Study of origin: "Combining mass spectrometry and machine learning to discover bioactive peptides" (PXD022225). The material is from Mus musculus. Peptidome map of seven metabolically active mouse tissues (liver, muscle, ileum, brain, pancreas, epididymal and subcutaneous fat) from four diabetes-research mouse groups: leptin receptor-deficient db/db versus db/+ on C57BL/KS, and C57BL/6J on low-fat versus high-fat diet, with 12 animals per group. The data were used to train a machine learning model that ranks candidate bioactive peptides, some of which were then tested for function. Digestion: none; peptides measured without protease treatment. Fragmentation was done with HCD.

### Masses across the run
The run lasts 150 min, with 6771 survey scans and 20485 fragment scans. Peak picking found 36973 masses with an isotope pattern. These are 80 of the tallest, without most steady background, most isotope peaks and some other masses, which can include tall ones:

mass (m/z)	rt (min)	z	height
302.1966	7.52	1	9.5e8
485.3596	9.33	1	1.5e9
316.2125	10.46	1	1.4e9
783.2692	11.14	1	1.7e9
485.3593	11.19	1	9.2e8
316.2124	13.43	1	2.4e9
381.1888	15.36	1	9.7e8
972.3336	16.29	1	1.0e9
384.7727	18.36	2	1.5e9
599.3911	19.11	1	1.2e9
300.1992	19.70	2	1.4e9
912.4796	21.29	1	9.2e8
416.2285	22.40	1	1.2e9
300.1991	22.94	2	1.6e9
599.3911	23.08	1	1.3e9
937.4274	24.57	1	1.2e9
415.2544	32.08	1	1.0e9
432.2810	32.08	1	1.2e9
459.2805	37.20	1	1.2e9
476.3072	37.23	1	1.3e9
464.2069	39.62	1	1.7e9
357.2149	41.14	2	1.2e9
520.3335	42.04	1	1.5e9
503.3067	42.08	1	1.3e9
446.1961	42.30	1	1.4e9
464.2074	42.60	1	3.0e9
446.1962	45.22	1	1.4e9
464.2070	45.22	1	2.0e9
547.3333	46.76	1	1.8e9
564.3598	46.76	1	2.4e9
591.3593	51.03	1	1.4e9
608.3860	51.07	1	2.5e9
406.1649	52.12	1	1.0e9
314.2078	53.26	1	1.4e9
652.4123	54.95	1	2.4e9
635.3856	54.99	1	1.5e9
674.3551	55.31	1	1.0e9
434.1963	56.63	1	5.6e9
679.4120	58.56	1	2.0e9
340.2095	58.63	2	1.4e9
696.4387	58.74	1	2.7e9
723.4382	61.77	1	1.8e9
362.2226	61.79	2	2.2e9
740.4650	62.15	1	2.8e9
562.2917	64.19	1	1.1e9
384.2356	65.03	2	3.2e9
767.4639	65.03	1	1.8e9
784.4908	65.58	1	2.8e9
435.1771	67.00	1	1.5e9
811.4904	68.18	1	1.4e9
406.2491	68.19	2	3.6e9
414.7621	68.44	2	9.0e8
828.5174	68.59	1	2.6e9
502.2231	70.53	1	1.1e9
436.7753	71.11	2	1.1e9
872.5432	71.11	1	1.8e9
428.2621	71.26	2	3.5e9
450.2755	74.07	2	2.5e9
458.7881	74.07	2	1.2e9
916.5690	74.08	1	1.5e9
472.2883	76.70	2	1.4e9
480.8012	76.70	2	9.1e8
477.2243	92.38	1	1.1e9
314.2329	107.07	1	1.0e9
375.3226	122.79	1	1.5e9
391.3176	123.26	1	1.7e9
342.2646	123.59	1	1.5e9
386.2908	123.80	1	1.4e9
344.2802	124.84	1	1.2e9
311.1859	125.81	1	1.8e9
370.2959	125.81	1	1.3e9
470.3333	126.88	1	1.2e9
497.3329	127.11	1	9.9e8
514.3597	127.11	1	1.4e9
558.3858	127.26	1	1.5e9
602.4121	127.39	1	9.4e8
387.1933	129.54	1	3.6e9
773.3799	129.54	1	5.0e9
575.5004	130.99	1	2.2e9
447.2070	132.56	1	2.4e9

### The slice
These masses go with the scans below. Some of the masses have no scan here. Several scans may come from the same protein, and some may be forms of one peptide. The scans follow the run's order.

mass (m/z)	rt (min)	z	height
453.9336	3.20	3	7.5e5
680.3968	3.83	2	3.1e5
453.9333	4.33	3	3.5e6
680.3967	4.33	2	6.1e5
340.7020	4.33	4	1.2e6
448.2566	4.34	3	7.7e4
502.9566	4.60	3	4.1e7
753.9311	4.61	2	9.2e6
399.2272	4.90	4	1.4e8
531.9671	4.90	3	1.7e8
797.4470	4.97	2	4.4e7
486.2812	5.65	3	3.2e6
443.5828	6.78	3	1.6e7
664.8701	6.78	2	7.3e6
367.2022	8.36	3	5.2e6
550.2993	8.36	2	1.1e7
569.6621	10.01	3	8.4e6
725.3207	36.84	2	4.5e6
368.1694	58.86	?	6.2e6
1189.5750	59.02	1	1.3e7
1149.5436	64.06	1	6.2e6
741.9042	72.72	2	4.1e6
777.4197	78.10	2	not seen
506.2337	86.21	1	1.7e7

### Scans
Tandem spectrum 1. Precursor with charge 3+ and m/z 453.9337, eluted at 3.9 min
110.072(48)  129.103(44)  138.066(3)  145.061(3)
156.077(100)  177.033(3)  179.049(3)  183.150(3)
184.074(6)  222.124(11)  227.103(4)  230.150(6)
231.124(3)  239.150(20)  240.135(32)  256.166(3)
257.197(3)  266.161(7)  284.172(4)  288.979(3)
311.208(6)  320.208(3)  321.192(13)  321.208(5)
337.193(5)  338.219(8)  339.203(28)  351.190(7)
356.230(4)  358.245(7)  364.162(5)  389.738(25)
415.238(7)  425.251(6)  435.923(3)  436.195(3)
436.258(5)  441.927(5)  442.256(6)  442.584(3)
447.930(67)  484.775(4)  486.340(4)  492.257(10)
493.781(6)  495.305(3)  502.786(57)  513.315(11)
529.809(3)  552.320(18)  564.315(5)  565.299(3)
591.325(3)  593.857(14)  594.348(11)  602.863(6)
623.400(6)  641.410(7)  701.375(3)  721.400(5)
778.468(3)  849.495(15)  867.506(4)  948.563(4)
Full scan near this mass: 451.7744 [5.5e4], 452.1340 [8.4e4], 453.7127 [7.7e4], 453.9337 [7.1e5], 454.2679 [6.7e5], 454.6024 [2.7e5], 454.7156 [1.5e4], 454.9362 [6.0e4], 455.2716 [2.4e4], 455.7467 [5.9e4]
Peptide matches:
* QKVPEHKTKKH - firm, 99%
Fragment assignments: 156.077 -> y_1, 284.172 -> y_2, 513.315 -> y_4, 641.410 -> y_5, 321.208 -> y_5++, 778.468 -> y_6, 389.738 -> y_6++, 502.786 -> y_8++, 552.320 -> y_9++, 356.230 -> b_3, 602.863 -> b_10++, 138.066 -> y_1-H2O, 266.161 -> y_2-H2O, 495.305 -> y_4-H2O, 623.400 -> y_5-H2O, 493.781 -> y_8-H2O++, 239.150 -> b_2-H2O, 240.135 -> b_2-NH3, 338.219 -> b_3-H2O, 339.203 -> b_3-NH3, 436.258 -> b_4-NH3, 564.315 -> b_5-H2O, 565.299 -> b_5-NH3, 701.375 -> b_6-H2O, 351.190 -> b_6-H2O++, 415.238 -> b_7-H2O++, 529.809 -> b_9-H2O++, 593.857 -> b_10-H2O++, 594.348 -> b_10-NH3++, 447.930 -> parent-H2O+++, 227.103 -> internal PE, 230.150 -> internal KT, 257.197 -> internal KK, 358.245 -> internal KTK, 364.162 -> internal PEH, 486.340 -> internal KTKK, 492.257 -> internal PEHK, 721.400 -> internal PEHKTK, 110.072 -> Imm-H

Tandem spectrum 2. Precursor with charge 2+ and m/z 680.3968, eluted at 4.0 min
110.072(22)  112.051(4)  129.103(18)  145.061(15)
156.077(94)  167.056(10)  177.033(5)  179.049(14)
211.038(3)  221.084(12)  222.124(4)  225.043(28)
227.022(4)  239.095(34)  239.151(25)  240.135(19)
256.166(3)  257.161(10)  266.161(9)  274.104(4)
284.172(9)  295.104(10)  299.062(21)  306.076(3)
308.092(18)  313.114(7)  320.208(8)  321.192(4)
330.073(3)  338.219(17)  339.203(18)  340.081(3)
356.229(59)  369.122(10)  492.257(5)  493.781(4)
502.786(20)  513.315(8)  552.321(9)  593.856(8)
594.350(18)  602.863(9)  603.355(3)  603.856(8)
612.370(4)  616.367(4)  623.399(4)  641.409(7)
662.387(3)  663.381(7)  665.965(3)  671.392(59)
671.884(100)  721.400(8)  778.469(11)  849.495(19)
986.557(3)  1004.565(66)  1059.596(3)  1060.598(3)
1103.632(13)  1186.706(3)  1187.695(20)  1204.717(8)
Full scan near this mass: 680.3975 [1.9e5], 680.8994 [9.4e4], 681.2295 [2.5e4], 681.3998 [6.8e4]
Same neutral mass as scan 1, at another charge and at about the same time. Shared peaks include scan 1's b_10++, y_1, y_2, y_4, y_5, y_6, y_8++ and y_9++.
Peptide matches:
* QKVPEHKTKKH - firm, 99%
Fragment assignments: 156.077 -> y_1, 284.172 -> y_2, 513.315 -> y_4, 641.409 -> y_5, 778.469 -> y_6, 1004.565 -> y_8, 502.786 -> y_8++, 1103.632 -> y_9, 552.321 -> y_9++, 616.367 -> y_10++, 257.161 -> b_2, 356.229 -> b_3, 1204.717 -> b_10, 602.863 -> b_10++, 266.161 -> y_2-H2O, 623.399 -> y_5-H2O, 986.557 -> y_8-H2O, 493.781 -> y_8-H2O++, 239.151 -> b_2-H2O, 240.135 -> b_2-NH3, 338.219 -> b_3-H2O, 339.203 -> b_3-NH3, 1059.596 -> b_9-NH3, 1186.706 -> b_10-H2O, 1187.695 -> b_10-NH3, 593.856 -> b_10-H2O++, 594.350 -> b_10-NH3++, 671.392 -> parent-H2O++, 671.884 -> parent-NH3++, 492.257 -> internal PEHK, 721.400 -> internal PEHKTK, 110.072 -> Imm-H, 1060.598 -> b_9-NH3 iso1

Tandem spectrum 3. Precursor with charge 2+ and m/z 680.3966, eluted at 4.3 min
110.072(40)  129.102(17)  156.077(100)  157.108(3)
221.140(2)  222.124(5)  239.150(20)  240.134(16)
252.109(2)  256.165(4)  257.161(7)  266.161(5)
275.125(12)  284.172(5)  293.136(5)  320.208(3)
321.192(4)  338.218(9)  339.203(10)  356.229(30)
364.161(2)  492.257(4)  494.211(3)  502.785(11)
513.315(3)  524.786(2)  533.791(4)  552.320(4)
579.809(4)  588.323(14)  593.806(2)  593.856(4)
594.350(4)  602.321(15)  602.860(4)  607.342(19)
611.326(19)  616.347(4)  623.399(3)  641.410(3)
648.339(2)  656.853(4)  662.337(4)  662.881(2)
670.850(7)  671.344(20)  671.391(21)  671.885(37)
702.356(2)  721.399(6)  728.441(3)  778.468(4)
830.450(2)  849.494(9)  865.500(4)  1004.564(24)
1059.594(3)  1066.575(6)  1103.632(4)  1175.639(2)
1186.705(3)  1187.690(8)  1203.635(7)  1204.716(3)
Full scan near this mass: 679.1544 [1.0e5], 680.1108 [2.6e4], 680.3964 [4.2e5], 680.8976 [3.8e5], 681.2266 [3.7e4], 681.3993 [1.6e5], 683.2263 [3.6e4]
The same precursor as scan 2 and at about the same time. Recurring here: scan 2's y_2, y_4, y_5, y_6, y_8, y_8++, y_9 and y_9++.
Peptide matches:
* QKVPEHKTKKH - firm, 99%
Fragment assignments: 156.077 -> y_1, 284.172 -> y_2, 513.315 -> y_4, 641.410 -> y_5, 778.468 -> y_6, 1004.564 -> y_8, 502.785 -> y_8++, 1103.632 -> y_9, 552.320 -> y_9++, 257.161 -> b_2, 356.229 -> b_3, 1204.716 -> b_10, 602.860 -> b_10++, 266.161 -> y_2-H2O, 623.399 -> y_5-H2O, 239.150 -> b_2-H2O, 240.134 -> b_2-NH3, 338.218 -> b_3-H2O, 339.203 -> b_3-NH3, 702.356 -> b_6-NH3, 830.450 -> b_7-NH3, 1059.594 -> b_9-NH3, 1186.705 -> b_10-H2O, 1187.690 -> b_10-NH3, 593.856 -> b_10-H2O++, 594.350 -> b_10-NH3++, 671.391 -> parent-H2O++, 671.885 -> parent-NH3++, 364.161 -> internal PEH, 492.257 -> internal PEHK, 721.399 -> internal PEHKTK, 110.072 -> Imm-H

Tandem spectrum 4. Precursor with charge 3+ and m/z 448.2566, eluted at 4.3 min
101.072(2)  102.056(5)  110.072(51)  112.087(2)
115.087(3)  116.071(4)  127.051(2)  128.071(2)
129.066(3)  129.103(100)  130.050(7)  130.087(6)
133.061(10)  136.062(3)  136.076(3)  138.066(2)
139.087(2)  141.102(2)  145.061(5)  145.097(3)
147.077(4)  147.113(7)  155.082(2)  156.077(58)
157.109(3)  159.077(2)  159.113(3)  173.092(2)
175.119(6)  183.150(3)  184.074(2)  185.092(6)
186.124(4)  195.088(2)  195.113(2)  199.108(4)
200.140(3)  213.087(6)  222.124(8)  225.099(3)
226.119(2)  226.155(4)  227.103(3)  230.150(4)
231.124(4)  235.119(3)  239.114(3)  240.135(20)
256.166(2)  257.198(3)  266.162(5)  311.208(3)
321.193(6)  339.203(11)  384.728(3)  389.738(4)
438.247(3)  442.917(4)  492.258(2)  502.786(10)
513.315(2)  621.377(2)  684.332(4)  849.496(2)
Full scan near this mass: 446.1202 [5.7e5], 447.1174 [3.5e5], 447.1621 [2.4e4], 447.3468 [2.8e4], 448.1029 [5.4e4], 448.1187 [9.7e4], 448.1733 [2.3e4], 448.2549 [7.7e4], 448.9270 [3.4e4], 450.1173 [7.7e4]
Against scan 3, this peptide measures about 17.03 Da lighter. The peaks in common include that scan's y_1, y_4 and y_8++. Moved by the same mass: scan 3's b_2 to 240.135, b_3 to 339.203.
Peptide matches:
* [-17.0265]-QKVPEHKTKKH - good, 95%
Fragment assignments: 156.077 -> y_1, 513.315 -> y_4, 389.738 -> y_6++, 502.786 -> y_8++, 240.135 -> b_2, 339.203 -> b_3, 138.066 -> y_1-H2O, 266.162 -> y_2-H2O, 222.124 -> b_2-H2O, 321.193 -> b_3-H2O, 311.208 -> a_3, 492.258 -> internal PEHK, 101.072 -> Imm-Q, 102.056 -> Imm-E, 110.072 -> Imm-H

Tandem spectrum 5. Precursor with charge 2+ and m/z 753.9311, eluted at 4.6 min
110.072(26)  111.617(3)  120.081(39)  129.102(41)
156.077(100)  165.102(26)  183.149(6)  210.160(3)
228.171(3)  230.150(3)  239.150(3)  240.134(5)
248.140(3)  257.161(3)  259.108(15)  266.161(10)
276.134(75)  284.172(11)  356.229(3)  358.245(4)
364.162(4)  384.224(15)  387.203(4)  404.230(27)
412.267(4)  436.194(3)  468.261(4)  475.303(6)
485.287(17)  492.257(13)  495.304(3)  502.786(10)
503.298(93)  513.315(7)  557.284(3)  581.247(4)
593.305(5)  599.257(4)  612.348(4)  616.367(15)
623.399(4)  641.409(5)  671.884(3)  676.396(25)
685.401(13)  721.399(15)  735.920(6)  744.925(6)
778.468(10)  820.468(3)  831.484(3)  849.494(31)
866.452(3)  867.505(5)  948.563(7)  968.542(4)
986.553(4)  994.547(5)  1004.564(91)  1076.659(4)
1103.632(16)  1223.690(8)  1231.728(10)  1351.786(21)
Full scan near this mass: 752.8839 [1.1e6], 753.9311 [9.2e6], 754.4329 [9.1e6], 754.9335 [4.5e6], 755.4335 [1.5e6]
Relative to scan 1, the neutral mass is about 147.07 Da heavier. Shared peaks include scan 1's y_1, y_2, y_4, y_5, y_6 and y_8++. Moved by the same mass, divided by the ion's charge: that scan's b_3 to 503.298 (b_4 here), b_10++ to 676.396 (b_11++ here).
Peptide matches:
* FQKVPEHKTKKH - firm, 99%
Fragment assignments: 156.077 -> y_1, 284.172 -> y_2, 412.267 -> y_3, 513.315 -> y_4, 641.409 -> y_5, 778.468 -> y_6, 1004.564 -> y_8, 502.786 -> y_8++, 1103.632 -> y_9, 1231.728 -> y_10, 616.367 -> y_10++, 276.134 -> b_2, 404.230 -> b_3, 503.298 -> b_4, 866.452 -> b_7, 994.547 -> b_8, 1223.690 -> b_10, 612.348 -> b_10++, 1351.786 -> b_11, 676.396 -> b_11++, 266.161 -> y_2-H2O, 495.304 -> y_4-H2O, 623.399 -> y_5-H2O, 986.553 -> y_8-H2O, 671.884 -> y_11-NH3++, 259.108 -> b_2-NH3, 387.203 -> b_3-NH3, 485.287 -> b_4-H2O, 248.140 -> a_2, 475.303 -> a_4, 744.925 -> parent-H2O++, 228.171 -> internal KV, 230.150 -> internal KT, 257.161 -> internal QK, 356.229 -> internal QKV, 358.245 -> internal KTK, 364.162 -> internal PEH, 492.257 -> internal PEHK, 593.305 -> internal PEHKT, 721.399 -> internal PEHKTK, 110.072 -> Imm-H, 120.081 -> Imm-F

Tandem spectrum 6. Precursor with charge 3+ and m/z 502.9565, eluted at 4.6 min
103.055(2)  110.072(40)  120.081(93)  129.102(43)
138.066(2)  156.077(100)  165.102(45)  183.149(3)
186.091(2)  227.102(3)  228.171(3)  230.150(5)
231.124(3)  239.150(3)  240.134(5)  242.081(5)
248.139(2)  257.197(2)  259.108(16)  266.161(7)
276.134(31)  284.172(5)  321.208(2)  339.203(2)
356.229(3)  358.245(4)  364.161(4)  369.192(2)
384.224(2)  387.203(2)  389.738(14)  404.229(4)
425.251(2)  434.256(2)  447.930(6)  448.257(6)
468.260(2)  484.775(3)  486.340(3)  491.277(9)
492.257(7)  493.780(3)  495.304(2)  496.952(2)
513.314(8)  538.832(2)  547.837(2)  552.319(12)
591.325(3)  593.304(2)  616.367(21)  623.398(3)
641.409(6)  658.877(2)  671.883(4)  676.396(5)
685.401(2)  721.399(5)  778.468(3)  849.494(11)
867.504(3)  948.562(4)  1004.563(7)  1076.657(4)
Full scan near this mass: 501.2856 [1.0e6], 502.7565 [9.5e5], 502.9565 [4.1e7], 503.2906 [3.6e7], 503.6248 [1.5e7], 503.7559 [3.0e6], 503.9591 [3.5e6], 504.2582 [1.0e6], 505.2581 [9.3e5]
Same neutral mass as scan 5, in a different charge state and at about the same time. Recurring here: scan 5's b_11++, y_1, y_2, y_4, y_5, y_6, y_8 and y_10++.
Peptide matches:
* FQKVPEHKTKKH - firm, 99%
Fragment assignments: 156.077 -> y_1, 284.172 -> y_2, 513.314 -> y_4, 641.409 -> y_5, 321.208 -> y_5++, 778.468 -> y_6, 389.738 -> y_6++, 1004.563 -> y_8, 552.319 -> y_9++, 616.367 -> y_10++, 276.134 -> b_2, 404.229 -> b_3, 676.396 -> b_11++, 138.066 -> y_1-H2O, 266.161 -> y_2-H2O, 495.304 -> y_4-H2O, 623.398 -> y_5-H2O, 493.780 -> y_8-H2O++, 671.883 -> y_11-NH3++, 259.108 -> b_2-NH3, 387.203 -> b_3-NH3, 248.139 -> a_2, 496.952 -> parent-H2O+++, 227.102 -> internal PE, 228.171 -> internal KV, 230.150 -> internal KT, 257.197 -> internal KK, 356.229 -> internal QKV, 358.245 -> internal KTK, 364.161 -> internal PEH, 486.340 -> internal KTKK, 492.257 -> internal PEHK, 593.304 -> internal PEHKT, 721.399 -> internal PEHKTK, 110.072 -> Imm-H, 120.081 -> Imm-F

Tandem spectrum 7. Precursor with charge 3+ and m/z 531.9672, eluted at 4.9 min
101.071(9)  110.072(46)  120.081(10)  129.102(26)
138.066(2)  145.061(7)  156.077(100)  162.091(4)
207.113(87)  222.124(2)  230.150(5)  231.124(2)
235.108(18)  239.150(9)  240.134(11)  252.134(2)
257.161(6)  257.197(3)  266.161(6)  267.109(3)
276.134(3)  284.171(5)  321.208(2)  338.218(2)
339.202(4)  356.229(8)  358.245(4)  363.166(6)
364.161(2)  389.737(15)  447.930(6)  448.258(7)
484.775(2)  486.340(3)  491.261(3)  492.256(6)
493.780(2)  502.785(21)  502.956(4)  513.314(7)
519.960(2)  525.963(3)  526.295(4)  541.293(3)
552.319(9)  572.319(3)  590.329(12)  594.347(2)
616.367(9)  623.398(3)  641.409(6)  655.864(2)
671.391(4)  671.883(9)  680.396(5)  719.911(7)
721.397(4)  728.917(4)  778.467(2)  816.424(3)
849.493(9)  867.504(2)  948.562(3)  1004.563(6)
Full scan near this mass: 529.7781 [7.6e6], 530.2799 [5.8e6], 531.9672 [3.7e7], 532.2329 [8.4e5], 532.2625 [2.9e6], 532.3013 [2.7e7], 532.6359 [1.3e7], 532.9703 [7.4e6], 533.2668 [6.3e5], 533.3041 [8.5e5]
Against scan 6, the neutral mass is about 87.03 Da heavier. Shared peaks include scan 6's y_4, y_5, y_5++, y_6, y_6++, y_8, y_9++ and y_10++. Shifted by that mass, divided by the ion's charge: that scan's b_2 to 363.166 (b_3 here), b_3 to 491.261 (b_4 here), b_11++ to 719.911 (b_12++ here).
Peptide matches:
* SFQKVPEHKTKKH - firm, 99%
Fragment assignments: 156.077 -> y_1, 284.171 -> y_2, 513.314 -> y_4, 257.161 -> y_4++, 641.409 -> y_5, 321.208 -> y_5++, 778.467 -> y_6, 389.737 -> y_6++, 1004.563 -> y_8, 502.785 -> y_8++, 552.319 -> y_9++, 616.367 -> y_10++, 680.396 -> y_11++, 502.956 -> y_12+++, 235.108 -> b_2, 363.166 -> b_3, 491.261 -> b_4, 590.329 -> b_5, 816.424 -> b_7, 541.293 -> b_9++, 655.864 -> b_11++, 719.911 -> b_12++, 138.066 -> y_1-H2O, 266.161 -> y_2-H2O, 623.398 -> y_5-H2O, 493.780 -> y_8-H2O++, 671.391 -> y_11-H2O++, 671.883 -> y_11-NH3++, 572.319 -> b_5-H2O, 207.113 -> a_2, 525.963 -> parent-H2O+++, 526.295 -> parent-NH3+++, 230.150 -> internal KT, 257.197 -> internal KK, 267.109 -> internal EH, 276.134 -> internal FQ, 356.229 -> internal QKV, 358.245 -> internal KTK, 364.161 -> internal PEH, 486.340 -> internal KTKK, 492.256 -> internal PEHK, 721.397 -> internal PEHKTK, 101.071 -> Imm-Q, 110.072 -> Imm-H, 120.081 -> Imm-F

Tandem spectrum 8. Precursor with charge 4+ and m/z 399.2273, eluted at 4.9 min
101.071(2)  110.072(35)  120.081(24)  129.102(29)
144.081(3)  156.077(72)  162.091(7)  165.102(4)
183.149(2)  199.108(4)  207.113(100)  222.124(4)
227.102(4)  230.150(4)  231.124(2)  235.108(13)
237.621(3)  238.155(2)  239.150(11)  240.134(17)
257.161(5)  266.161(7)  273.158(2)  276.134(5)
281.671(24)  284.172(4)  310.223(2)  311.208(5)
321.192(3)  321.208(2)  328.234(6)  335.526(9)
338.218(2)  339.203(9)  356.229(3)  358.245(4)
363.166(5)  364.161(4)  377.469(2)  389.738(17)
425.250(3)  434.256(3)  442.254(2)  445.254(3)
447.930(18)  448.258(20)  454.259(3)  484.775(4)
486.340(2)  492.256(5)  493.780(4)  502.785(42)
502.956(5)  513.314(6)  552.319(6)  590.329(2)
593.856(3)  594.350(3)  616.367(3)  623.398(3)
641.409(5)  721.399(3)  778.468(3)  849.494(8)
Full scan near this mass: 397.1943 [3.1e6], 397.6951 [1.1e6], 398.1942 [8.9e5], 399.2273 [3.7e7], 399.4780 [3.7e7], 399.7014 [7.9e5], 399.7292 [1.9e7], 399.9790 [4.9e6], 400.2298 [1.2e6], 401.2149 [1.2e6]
Same neutral mass as scan 7, in a different charge state and at about the same time. Shared peaks include scan 7's y_5, y_5++, y_6, y_6++, y_8++, y_9++, y_10++ and y_12+++.
Peptide matches:
* SFQKVPEHKTKKH - firm, 99%
Fragment assignments: 156.077 -> y_1, 284.172 -> y_2, 513.314 -> y_4, 257.161 -> y_4++, 641.409 -> y_5, 321.208 -> y_5++, 778.468 -> y_6, 389.738 -> y_6++, 454.259 -> y_7++, 502.785 -> y_8++, 335.526 -> y_8+++, 552.319 -> y_9++, 616.367 -> y_10++, 502.956 -> y_12+++, 377.469 -> y_12++++, 235.108 -> b_2, 363.166 -> b_3, 590.329 -> b_5, 266.161 -> y_2-H2O, 623.398 -> y_5-H2O, 445.254 -> y_7-H2O++, 493.780 -> y_8-H2O++, 237.621 -> b_4-NH3++, 207.113 -> a_2, 199.108 -> internal PE-CO, 227.102 -> internal PE, 230.150 -> internal KT, 276.134 -> internal FQ, 356.229 -> internal QKV, 358.245 -> internal KTK, 364.161 -> internal PEH, 486.340 -> internal KTKK, 492.256 -> internal PEHK, 721.399 -> internal PEHKTK, 101.071 -> Imm-Q, 110.072 -> Imm-H, 120.081 -> Imm-F

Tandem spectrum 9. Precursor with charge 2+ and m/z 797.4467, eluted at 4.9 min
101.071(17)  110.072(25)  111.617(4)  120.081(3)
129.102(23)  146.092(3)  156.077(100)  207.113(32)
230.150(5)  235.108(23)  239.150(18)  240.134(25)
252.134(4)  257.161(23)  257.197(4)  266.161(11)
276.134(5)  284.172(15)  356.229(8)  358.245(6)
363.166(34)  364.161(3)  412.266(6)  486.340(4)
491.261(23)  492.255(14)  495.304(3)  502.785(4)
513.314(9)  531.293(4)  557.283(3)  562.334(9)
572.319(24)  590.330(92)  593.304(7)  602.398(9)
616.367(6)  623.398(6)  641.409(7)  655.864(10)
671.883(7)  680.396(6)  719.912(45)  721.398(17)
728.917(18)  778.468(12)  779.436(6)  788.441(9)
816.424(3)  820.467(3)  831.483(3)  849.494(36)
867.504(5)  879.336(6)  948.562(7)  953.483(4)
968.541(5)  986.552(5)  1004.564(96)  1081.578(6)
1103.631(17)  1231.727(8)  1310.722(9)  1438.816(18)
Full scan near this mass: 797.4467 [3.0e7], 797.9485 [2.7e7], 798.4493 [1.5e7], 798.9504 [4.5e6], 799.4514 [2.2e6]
The same neutral mass as scan 7, in a different charge state and at about the same time. Shared peaks include that scan's y_2, y_4, y_5, y_6, y_8, y_8++, y_10++ and y_11++.
Peptide matches:
* SFQKVPEHKTKKH - firm, 99%
Fragment assignments: 156.077 -> y_1, 284.172 -> y_2, 412.266 -> y_3, 513.314 -> y_4, 641.409 -> y_5, 778.468 -> y_6, 1004.564 -> y_8, 502.785 -> y_8++, 1103.631 -> y_9, 1231.727 -> y_10, 616.367 -> y_10++, 680.396 -> y_11++, 235.108 -> b_2, 363.166 -> b_3, 491.261 -> b_4, 590.330 -> b_5, 816.424 -> b_7, 953.483 -> b_8, 1081.578 -> b_9, 1310.722 -> b_11, 655.864 -> b_11++, 1438.816 -> b_12, 719.912 -> b_12++, 266.161 -> y_2-H2O, 495.304 -> y_4-H2O, 623.398 -> y_5-H2O, 986.552 -> y_8-H2O, 671.883 -> y_11-NH3++, 572.319 -> b_5-H2O, 207.113 -> a_2, 562.334 -> a_5, 788.441 -> parent-H2O++, 230.150 -> internal KT, 257.161 -> internal QK, 257.197 -> internal KK, 276.134 -> internal FQ, 356.229 -> internal QKV, 358.245 -> internal KTK, 364.161 -> internal PEH, 486.340 -> internal KTKK, 492.255 -> internal PEHK, 593.304 -> internal PEHKT, 721.398 -> internal PEHKTK, 101.071 -> Imm-Q, 110.072 -> Imm-H, 120.081 -> Imm-F

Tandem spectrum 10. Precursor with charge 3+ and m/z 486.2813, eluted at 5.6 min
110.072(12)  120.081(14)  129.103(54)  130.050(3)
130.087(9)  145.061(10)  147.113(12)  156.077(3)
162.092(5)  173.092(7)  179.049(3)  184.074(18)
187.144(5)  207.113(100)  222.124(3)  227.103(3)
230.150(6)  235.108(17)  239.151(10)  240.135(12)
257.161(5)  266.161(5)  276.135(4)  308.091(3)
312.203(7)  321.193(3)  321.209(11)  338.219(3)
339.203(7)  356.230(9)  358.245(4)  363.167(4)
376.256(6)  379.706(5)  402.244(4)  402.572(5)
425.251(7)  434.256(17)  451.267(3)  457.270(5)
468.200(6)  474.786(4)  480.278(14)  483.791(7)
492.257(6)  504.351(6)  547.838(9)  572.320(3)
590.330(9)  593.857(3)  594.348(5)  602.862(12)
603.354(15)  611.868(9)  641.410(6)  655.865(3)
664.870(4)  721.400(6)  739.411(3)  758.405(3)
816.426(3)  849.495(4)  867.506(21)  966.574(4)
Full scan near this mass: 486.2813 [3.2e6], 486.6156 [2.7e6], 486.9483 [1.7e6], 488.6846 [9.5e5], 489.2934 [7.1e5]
Against scan 9, this peptide measures about 137.06 Da lighter. Recurring here: scan 9's b_2, b_3, b_5, b_7 and b_11++. Shifted by that mass: scan 9's y_2 to 147.113 (y_1 here), y_4 to 376.256 (y_3 here), y_5 to 504.351 (y_4 here), y_6 to 641.410 (y_5 here), y_8 to 867.506 (y_7 here).
Peptide matches:
* SFQKVPEHKTKK - firm, 99%
Fragment assignments: 147.113 -> y_1, 376.256 -> y_3, 504.351 -> y_4, 641.410 -> y_5, 321.209 -> y_5++, 867.506 -> y_7, 434.256 -> y_7++, 966.574 -> y_8, 483.791 -> y_8++, 547.838 -> y_9++, 611.868 -> y_10++, 457.270 -> y_11+++, 235.108 -> b_2, 363.167 -> b_3, 590.330 -> b_5, 816.426 -> b_7, 655.865 -> b_11++, 129.103 -> y_1-H2O, 130.087 -> y_1-NH3, 358.245 -> y_3-H2O, 312.203 -> y_5-H2O++, 849.495 -> y_7-H2O, 425.251 -> y_7-H2O++, 474.786 -> y_8-H2O++, 602.862 -> y_10-H2O++, 603.354 -> y_10-NH3++, 572.320 -> b_5-H2O, 207.113 -> a_2, 480.278 -> parent-H2O+++, 227.103 -> internal PE, 230.150 -> internal KT, 257.161 -> internal QK, 266.161 -> internal HK, 276.135 -> internal FQ, 356.230 -> internal QKV, 492.257 -> internal PEHK, 721.400 -> internal PEHKTK, 110.072 -> Imm-H, 120.081 -> Imm-F

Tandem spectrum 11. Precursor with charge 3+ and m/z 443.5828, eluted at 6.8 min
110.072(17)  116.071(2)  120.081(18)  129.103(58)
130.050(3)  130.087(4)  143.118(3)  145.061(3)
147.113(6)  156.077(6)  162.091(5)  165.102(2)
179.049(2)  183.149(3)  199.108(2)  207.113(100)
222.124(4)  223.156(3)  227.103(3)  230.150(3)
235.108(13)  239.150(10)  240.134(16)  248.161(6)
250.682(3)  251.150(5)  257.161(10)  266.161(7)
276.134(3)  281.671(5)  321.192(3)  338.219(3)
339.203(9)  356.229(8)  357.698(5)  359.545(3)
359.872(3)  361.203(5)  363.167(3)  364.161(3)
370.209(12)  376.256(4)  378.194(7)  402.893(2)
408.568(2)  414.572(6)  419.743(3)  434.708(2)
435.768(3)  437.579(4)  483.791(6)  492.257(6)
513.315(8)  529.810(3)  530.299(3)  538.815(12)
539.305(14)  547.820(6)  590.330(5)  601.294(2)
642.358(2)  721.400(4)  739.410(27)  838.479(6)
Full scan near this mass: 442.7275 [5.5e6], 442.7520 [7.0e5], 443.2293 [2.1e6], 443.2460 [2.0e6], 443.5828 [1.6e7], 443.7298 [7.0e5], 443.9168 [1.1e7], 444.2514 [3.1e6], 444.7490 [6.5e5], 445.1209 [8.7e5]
Against scan 10, this peptide measures about 128.10 Da lighter. Recurring here: that scan's b_2, b_3, b_5 and y_1. Shifted by that mass, divided by the ion's charge: that scan's y_3 to 248.161 (y_2 here), y_4 to 376.256 (y_3 here), y_5 to 513.315 (y_4 here), y_5++ to 257.161 (y_4++ here), y_7 to 739.410 (y_6 here).
Peptide matches:
* SFQKVPEHKTK - firm, 99%
Fragment assignments: 147.113 -> y_1, 248.161 -> y_2, 376.256 -> y_3, 513.315 -> y_4, 257.161 -> y_4++, 642.358 -> y_5, 739.410 -> y_6, 370.209 -> y_6++, 838.479 -> y_7, 419.743 -> y_7++, 483.791 -> y_8++, 547.820 -> y_9++, 414.572 -> y_10+++, 235.108 -> b_2, 363.167 -> b_3, 590.330 -> b_5, 129.103 -> y_1-H2O, 130.087 -> y_1-NH3, 230.150 -> y_2-H2O, 116.071 -> y_2-NH3++, 721.400 -> y_6-H2O, 361.203 -> y_6-H2O++, 538.815 -> y_9-H2O++, 539.305 -> y_9-NH3++, 207.113 -> a_2, 437.579 -> parent-H2O+++, 199.108 -> internal PE-CO, 227.103 -> internal PE, 266.161 -> internal HK, 276.134 -> internal FQ, 356.229 -> internal QKV, 364.161 -> internal PEH, 492.257 -> internal PEHK, 110.072 -> Imm-H, 120.081 -> Imm-F

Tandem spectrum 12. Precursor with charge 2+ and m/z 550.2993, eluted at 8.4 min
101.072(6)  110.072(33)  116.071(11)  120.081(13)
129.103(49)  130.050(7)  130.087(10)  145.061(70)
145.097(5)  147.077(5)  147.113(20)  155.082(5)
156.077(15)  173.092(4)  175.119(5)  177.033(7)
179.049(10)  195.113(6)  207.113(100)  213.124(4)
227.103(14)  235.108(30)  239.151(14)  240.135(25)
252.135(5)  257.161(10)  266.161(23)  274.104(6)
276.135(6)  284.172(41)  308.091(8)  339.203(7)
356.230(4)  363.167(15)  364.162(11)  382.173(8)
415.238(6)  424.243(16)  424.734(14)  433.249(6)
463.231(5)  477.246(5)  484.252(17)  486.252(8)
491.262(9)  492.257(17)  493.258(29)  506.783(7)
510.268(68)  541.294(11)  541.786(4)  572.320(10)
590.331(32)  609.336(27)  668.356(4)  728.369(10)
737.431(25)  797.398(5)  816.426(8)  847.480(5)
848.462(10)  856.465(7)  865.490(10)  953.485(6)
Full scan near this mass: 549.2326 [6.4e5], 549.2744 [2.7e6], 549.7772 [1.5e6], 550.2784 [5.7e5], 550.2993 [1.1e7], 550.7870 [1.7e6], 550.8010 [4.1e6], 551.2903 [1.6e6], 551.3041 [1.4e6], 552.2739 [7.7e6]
Relative to scan 11, this peptide measures about 229.14 Da lighter. Recurring here: that scan's b_2, b_3, b_5 and y_1. Shifted by that mass, divided by the ion's charge: scan 11's y_4 to 284.172 (y_2 here), y_6 to 510.268 (y_4 here), y_7 to 609.336 (y_5 here), y_9++ to 433.249 (y_7++ here).
Peptide matches:
* SFQKVPEHK - firm, 99%
Fragment assignments: 147.113 -> y_1, 284.172 -> y_2, 510.268 -> y_4, 609.336 -> y_5, 737.431 -> y_6, 865.490 -> y_7, 433.249 -> y_7++, 506.783 -> y_8++, 235.108 -> b_2, 363.167 -> b_3, 491.262 -> b_4, 590.331 -> b_5, 816.426 -> b_7, 953.485 -> b_8, 477.246 -> b_8++, 129.103 -> y_1-H2O, 130.087 -> y_1-NH3, 266.161 -> y_2-H2O, 492.257 -> y_4-H2O, 847.480 -> y_7-H2O, 848.462 -> y_7-NH3, 424.243 -> y_7-H2O++, 424.734 -> y_7-NH3++, 572.320 -> b_5-H2O, 207.113 -> a_2, 541.294 -> parent-H2O++, 541.786 -> parent-NH3++, 227.103 -> internal PE, 257.161 -> internal QK, 276.135 -> internal FQ, 356.230 -> internal QKV, 364.162 -> internal PEH, 463.231 -> internal VPEH, 101.072 -> Imm-Q, 110.072 -> Imm-H, 120.081 -> Imm-F

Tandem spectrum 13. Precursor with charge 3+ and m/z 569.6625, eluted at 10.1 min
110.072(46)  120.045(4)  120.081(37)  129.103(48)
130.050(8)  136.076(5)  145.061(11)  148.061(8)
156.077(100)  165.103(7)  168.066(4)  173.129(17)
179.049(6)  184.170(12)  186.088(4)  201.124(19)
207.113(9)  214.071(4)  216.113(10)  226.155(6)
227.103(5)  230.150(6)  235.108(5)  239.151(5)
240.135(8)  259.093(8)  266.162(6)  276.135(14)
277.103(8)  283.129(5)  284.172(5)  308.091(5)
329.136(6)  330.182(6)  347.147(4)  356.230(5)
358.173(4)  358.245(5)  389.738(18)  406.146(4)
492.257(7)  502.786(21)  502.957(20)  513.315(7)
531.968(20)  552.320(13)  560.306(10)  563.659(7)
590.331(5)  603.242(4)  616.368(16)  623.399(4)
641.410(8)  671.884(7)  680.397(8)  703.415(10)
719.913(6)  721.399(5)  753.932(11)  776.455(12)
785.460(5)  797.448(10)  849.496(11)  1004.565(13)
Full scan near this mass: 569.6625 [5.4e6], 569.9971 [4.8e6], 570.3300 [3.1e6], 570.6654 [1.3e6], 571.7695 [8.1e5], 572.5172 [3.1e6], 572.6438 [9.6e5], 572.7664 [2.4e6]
Relative to scan 8, the neutral mass is about 113.09 Da heavier. The peaks in common include scan 8's y_2, y_4, y_5, y_6++, y_8++, y_9++, y_10++ and y_12+++. Shifted by that mass: scan 8's b_5 to 703.415 (b_6 here).
Peptide matches:
* LSFQKVPEHKTKKH - firm, 99%
Fragment assignments: 156.077 -> y_1, 284.172 -> y_2, 513.315 -> y_4, 641.410 -> y_5, 389.738 -> y_6++, 1004.565 -> y_8, 502.786 -> y_8++, 552.320 -> y_9++, 616.368 -> y_10++, 680.397 -> y_11++, 753.932 -> y_12++, 502.957 -> y_12+++, 797.448 -> y_13++, 531.968 -> y_13+++, 201.124 -> b_2, 703.415 -> b_6, 776.455 -> b_13++, 266.162 -> y_2-H2O, 623.399 -> y_5-H2O, 671.884 -> y_11-NH3++, 330.182 -> b_3-H2O, 173.129 -> a_2, 563.659 -> parent-H2O+++, 207.113 -> internal SF-CO, 227.103 -> internal PE, 230.150 -> internal KT, 235.108 -> internal SF, 276.135 -> internal FQ, 356.230 -> internal QKV, 358.245 -> internal KTK, 492.257 -> internal PEHK, 721.399 -> internal PEHKTK, 110.072 -> Imm-H, 120.081 -> Imm-F

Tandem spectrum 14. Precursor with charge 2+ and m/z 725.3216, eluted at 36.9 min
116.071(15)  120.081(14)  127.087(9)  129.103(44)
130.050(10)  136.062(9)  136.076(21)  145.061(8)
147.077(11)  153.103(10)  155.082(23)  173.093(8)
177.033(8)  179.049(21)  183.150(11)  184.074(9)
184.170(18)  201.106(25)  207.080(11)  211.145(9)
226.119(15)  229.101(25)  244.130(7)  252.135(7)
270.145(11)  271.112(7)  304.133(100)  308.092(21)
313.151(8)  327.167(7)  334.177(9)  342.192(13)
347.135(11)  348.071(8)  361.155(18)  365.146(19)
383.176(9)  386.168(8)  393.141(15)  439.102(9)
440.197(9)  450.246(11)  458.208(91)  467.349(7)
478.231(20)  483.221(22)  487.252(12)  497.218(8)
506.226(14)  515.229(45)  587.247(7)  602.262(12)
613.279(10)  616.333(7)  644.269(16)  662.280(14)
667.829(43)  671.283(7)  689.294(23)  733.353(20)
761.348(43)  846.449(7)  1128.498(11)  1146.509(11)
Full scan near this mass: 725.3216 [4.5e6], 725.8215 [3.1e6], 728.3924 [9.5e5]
Peptide matches:
* [-17.0265]-QYSDKGVSSGPGPMG - firm, 99%
Fragment assignments: 207.080 -> y_2, 304.133 -> y_3, 361.155 -> y_4, 458.208 -> y_5, 515.229 -> y_6, 602.262 -> y_7, 689.294 -> y_8, 662.280 -> b_6, 761.348 -> b_7, 1146.509 -> b_12, 671.283 -> y_8-H2O, 587.247 -> b_5-H2O, 644.269 -> b_6-H2O, 1128.498 -> b_12-H2O, 613.279 -> b_13-H2O++, 733.353 -> a_7, 127.087 -> internal GP-CO, 145.061 -> internal SG, 155.082 -> internal GP, 201.106 -> internal PM-CO, 229.101 -> internal PM, 244.130 -> internal DK, 252.135 -> internal PGP, 383.176 -> internal PGPM, 136.076 -> Imm-Y

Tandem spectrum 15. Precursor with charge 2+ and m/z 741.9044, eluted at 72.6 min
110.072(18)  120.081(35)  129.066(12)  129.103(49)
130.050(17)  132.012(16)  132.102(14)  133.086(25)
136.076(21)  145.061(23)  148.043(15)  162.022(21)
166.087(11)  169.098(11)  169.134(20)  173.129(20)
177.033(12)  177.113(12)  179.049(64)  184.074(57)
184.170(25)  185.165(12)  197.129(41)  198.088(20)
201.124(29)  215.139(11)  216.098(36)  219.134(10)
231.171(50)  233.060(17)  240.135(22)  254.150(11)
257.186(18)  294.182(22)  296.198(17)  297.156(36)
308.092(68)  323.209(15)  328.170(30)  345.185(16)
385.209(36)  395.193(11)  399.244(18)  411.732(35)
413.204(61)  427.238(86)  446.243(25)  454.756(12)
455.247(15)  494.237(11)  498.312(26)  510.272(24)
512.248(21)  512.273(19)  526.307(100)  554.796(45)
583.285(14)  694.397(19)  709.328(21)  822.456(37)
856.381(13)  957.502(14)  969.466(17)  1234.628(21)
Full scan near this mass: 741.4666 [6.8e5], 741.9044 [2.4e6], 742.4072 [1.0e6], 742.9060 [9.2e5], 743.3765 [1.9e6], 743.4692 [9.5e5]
Peptide matches:
* VPVMVPAQSQAGSLV - firm, 99%
Fragment assignments: 231.171 -> y_2, 957.502 -> y_10, 197.129 -> b_2, 296.198 -> b_3, 427.238 -> b_4, 526.307 -> b_5, 694.397 -> b_7, 822.456 -> b_8, 1234.628 -> b_13-H2O, 169.134 -> a_2, 399.244 -> a_4, 498.312 -> a_5, 198.088 -> internal AGS-H2O, 216.098 -> internal AGS, 297.156 -> internal PAQ, 328.170 -> internal PVM, 512.248 -> internal PAQSQ, 583.285 -> internal PAQSQA

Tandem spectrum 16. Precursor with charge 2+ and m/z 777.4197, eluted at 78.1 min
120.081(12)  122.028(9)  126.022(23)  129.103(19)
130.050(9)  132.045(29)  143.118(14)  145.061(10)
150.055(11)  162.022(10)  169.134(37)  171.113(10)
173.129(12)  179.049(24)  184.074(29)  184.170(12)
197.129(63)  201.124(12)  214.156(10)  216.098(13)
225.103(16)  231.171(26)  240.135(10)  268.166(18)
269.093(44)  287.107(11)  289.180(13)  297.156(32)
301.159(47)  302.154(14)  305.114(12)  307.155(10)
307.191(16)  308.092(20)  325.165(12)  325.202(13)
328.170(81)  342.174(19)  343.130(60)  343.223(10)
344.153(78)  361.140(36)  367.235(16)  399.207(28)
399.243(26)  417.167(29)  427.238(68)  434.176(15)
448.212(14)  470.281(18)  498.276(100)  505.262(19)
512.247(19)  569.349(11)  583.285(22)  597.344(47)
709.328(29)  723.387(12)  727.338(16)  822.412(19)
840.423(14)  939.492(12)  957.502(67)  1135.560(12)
Against scan 15, the neutral mass is about 71.03 Da heavier. The peaks in common include scan 15's y_2 and y_10. Moved by the same mass: that scan's b_2 to 268.166 (b_3 here), b_3 to 367.235 (b_4 here), b_4 to 498.276 (b_5 here), b_5 to 597.344 (b_6 here).
Peptide matches:
* AVPVMVPAQSQAGSLV - good, 90%
Fragment assignments: 231.171 -> y_2, 957.502 -> y_10, 171.113 -> b_2, 268.166 -> b_3, 367.235 -> b_4, 498.276 -> b_5, 597.344 -> b_6, 939.492 -> y_10-H2O, 143.118 -> a_2, 470.281 -> a_5, 569.349 -> a_6

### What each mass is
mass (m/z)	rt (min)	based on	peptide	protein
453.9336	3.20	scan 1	QKVPEHKTKKH	Vkorc1
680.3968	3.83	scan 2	QKVPEHKTKKH	Vkorc1
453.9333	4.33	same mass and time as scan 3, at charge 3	QKVPEHKTKKH	Vkorc1
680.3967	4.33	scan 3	QKVPEHKTKKH	Vkorc1
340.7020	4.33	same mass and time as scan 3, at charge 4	QKVPEHKTKKH	Vkorc1
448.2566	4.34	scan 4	[-17.0265]-QKVPEHKTKKH	Vkorc1
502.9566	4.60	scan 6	FQKVPEHKTKKH	Vkorc1
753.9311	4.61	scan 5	FQKVPEHKTKKH	Vkorc1
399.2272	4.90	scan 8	SFQKVPEHKTKKH	Vkorc1
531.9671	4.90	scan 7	SFQKVPEHKTKKH	Vkorc1
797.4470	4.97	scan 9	SFQKVPEHKTKKH	Vkorc1
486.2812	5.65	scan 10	SFQKVPEHKTKK	Vkorc1
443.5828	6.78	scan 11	SFQKVPEHKTK	Vkorc1
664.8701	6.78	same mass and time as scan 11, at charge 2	SFQKVPEHKTK	Vkorc1
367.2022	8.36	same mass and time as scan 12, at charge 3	SFQKVPEHK	Vkorc1
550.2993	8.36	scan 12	SFQKVPEHK	Vkorc1
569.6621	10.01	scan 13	LSFQKVPEHKTKKH	Vkorc1
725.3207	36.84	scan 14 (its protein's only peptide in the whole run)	[-17.0265]-QYSDKGVSSGPGPMG	Col1a2 (rests on one peptide)
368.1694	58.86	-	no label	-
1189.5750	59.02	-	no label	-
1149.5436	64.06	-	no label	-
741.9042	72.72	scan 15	VPVMVPAQSQAGSLV	Esam
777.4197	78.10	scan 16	AVPVMVPAQSQAGSLV	Esam
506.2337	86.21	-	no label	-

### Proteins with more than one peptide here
- Scans 1, 2, 3, 4, 5, 6, 7, 8, 9, 10, 11, 12 and 13: 7 peptides of Vitamin K epoxide reductase complex subunit 1 (Vkorc1, Q9CRC0). These scans cover residues 148-161 of its 161 residues.
- Scans 15 and 16: 2 peptides of Endothelial cell-selective adhesion molecule (Esam, Q925F2). These scans cover residues 379-394 of its 394 residues.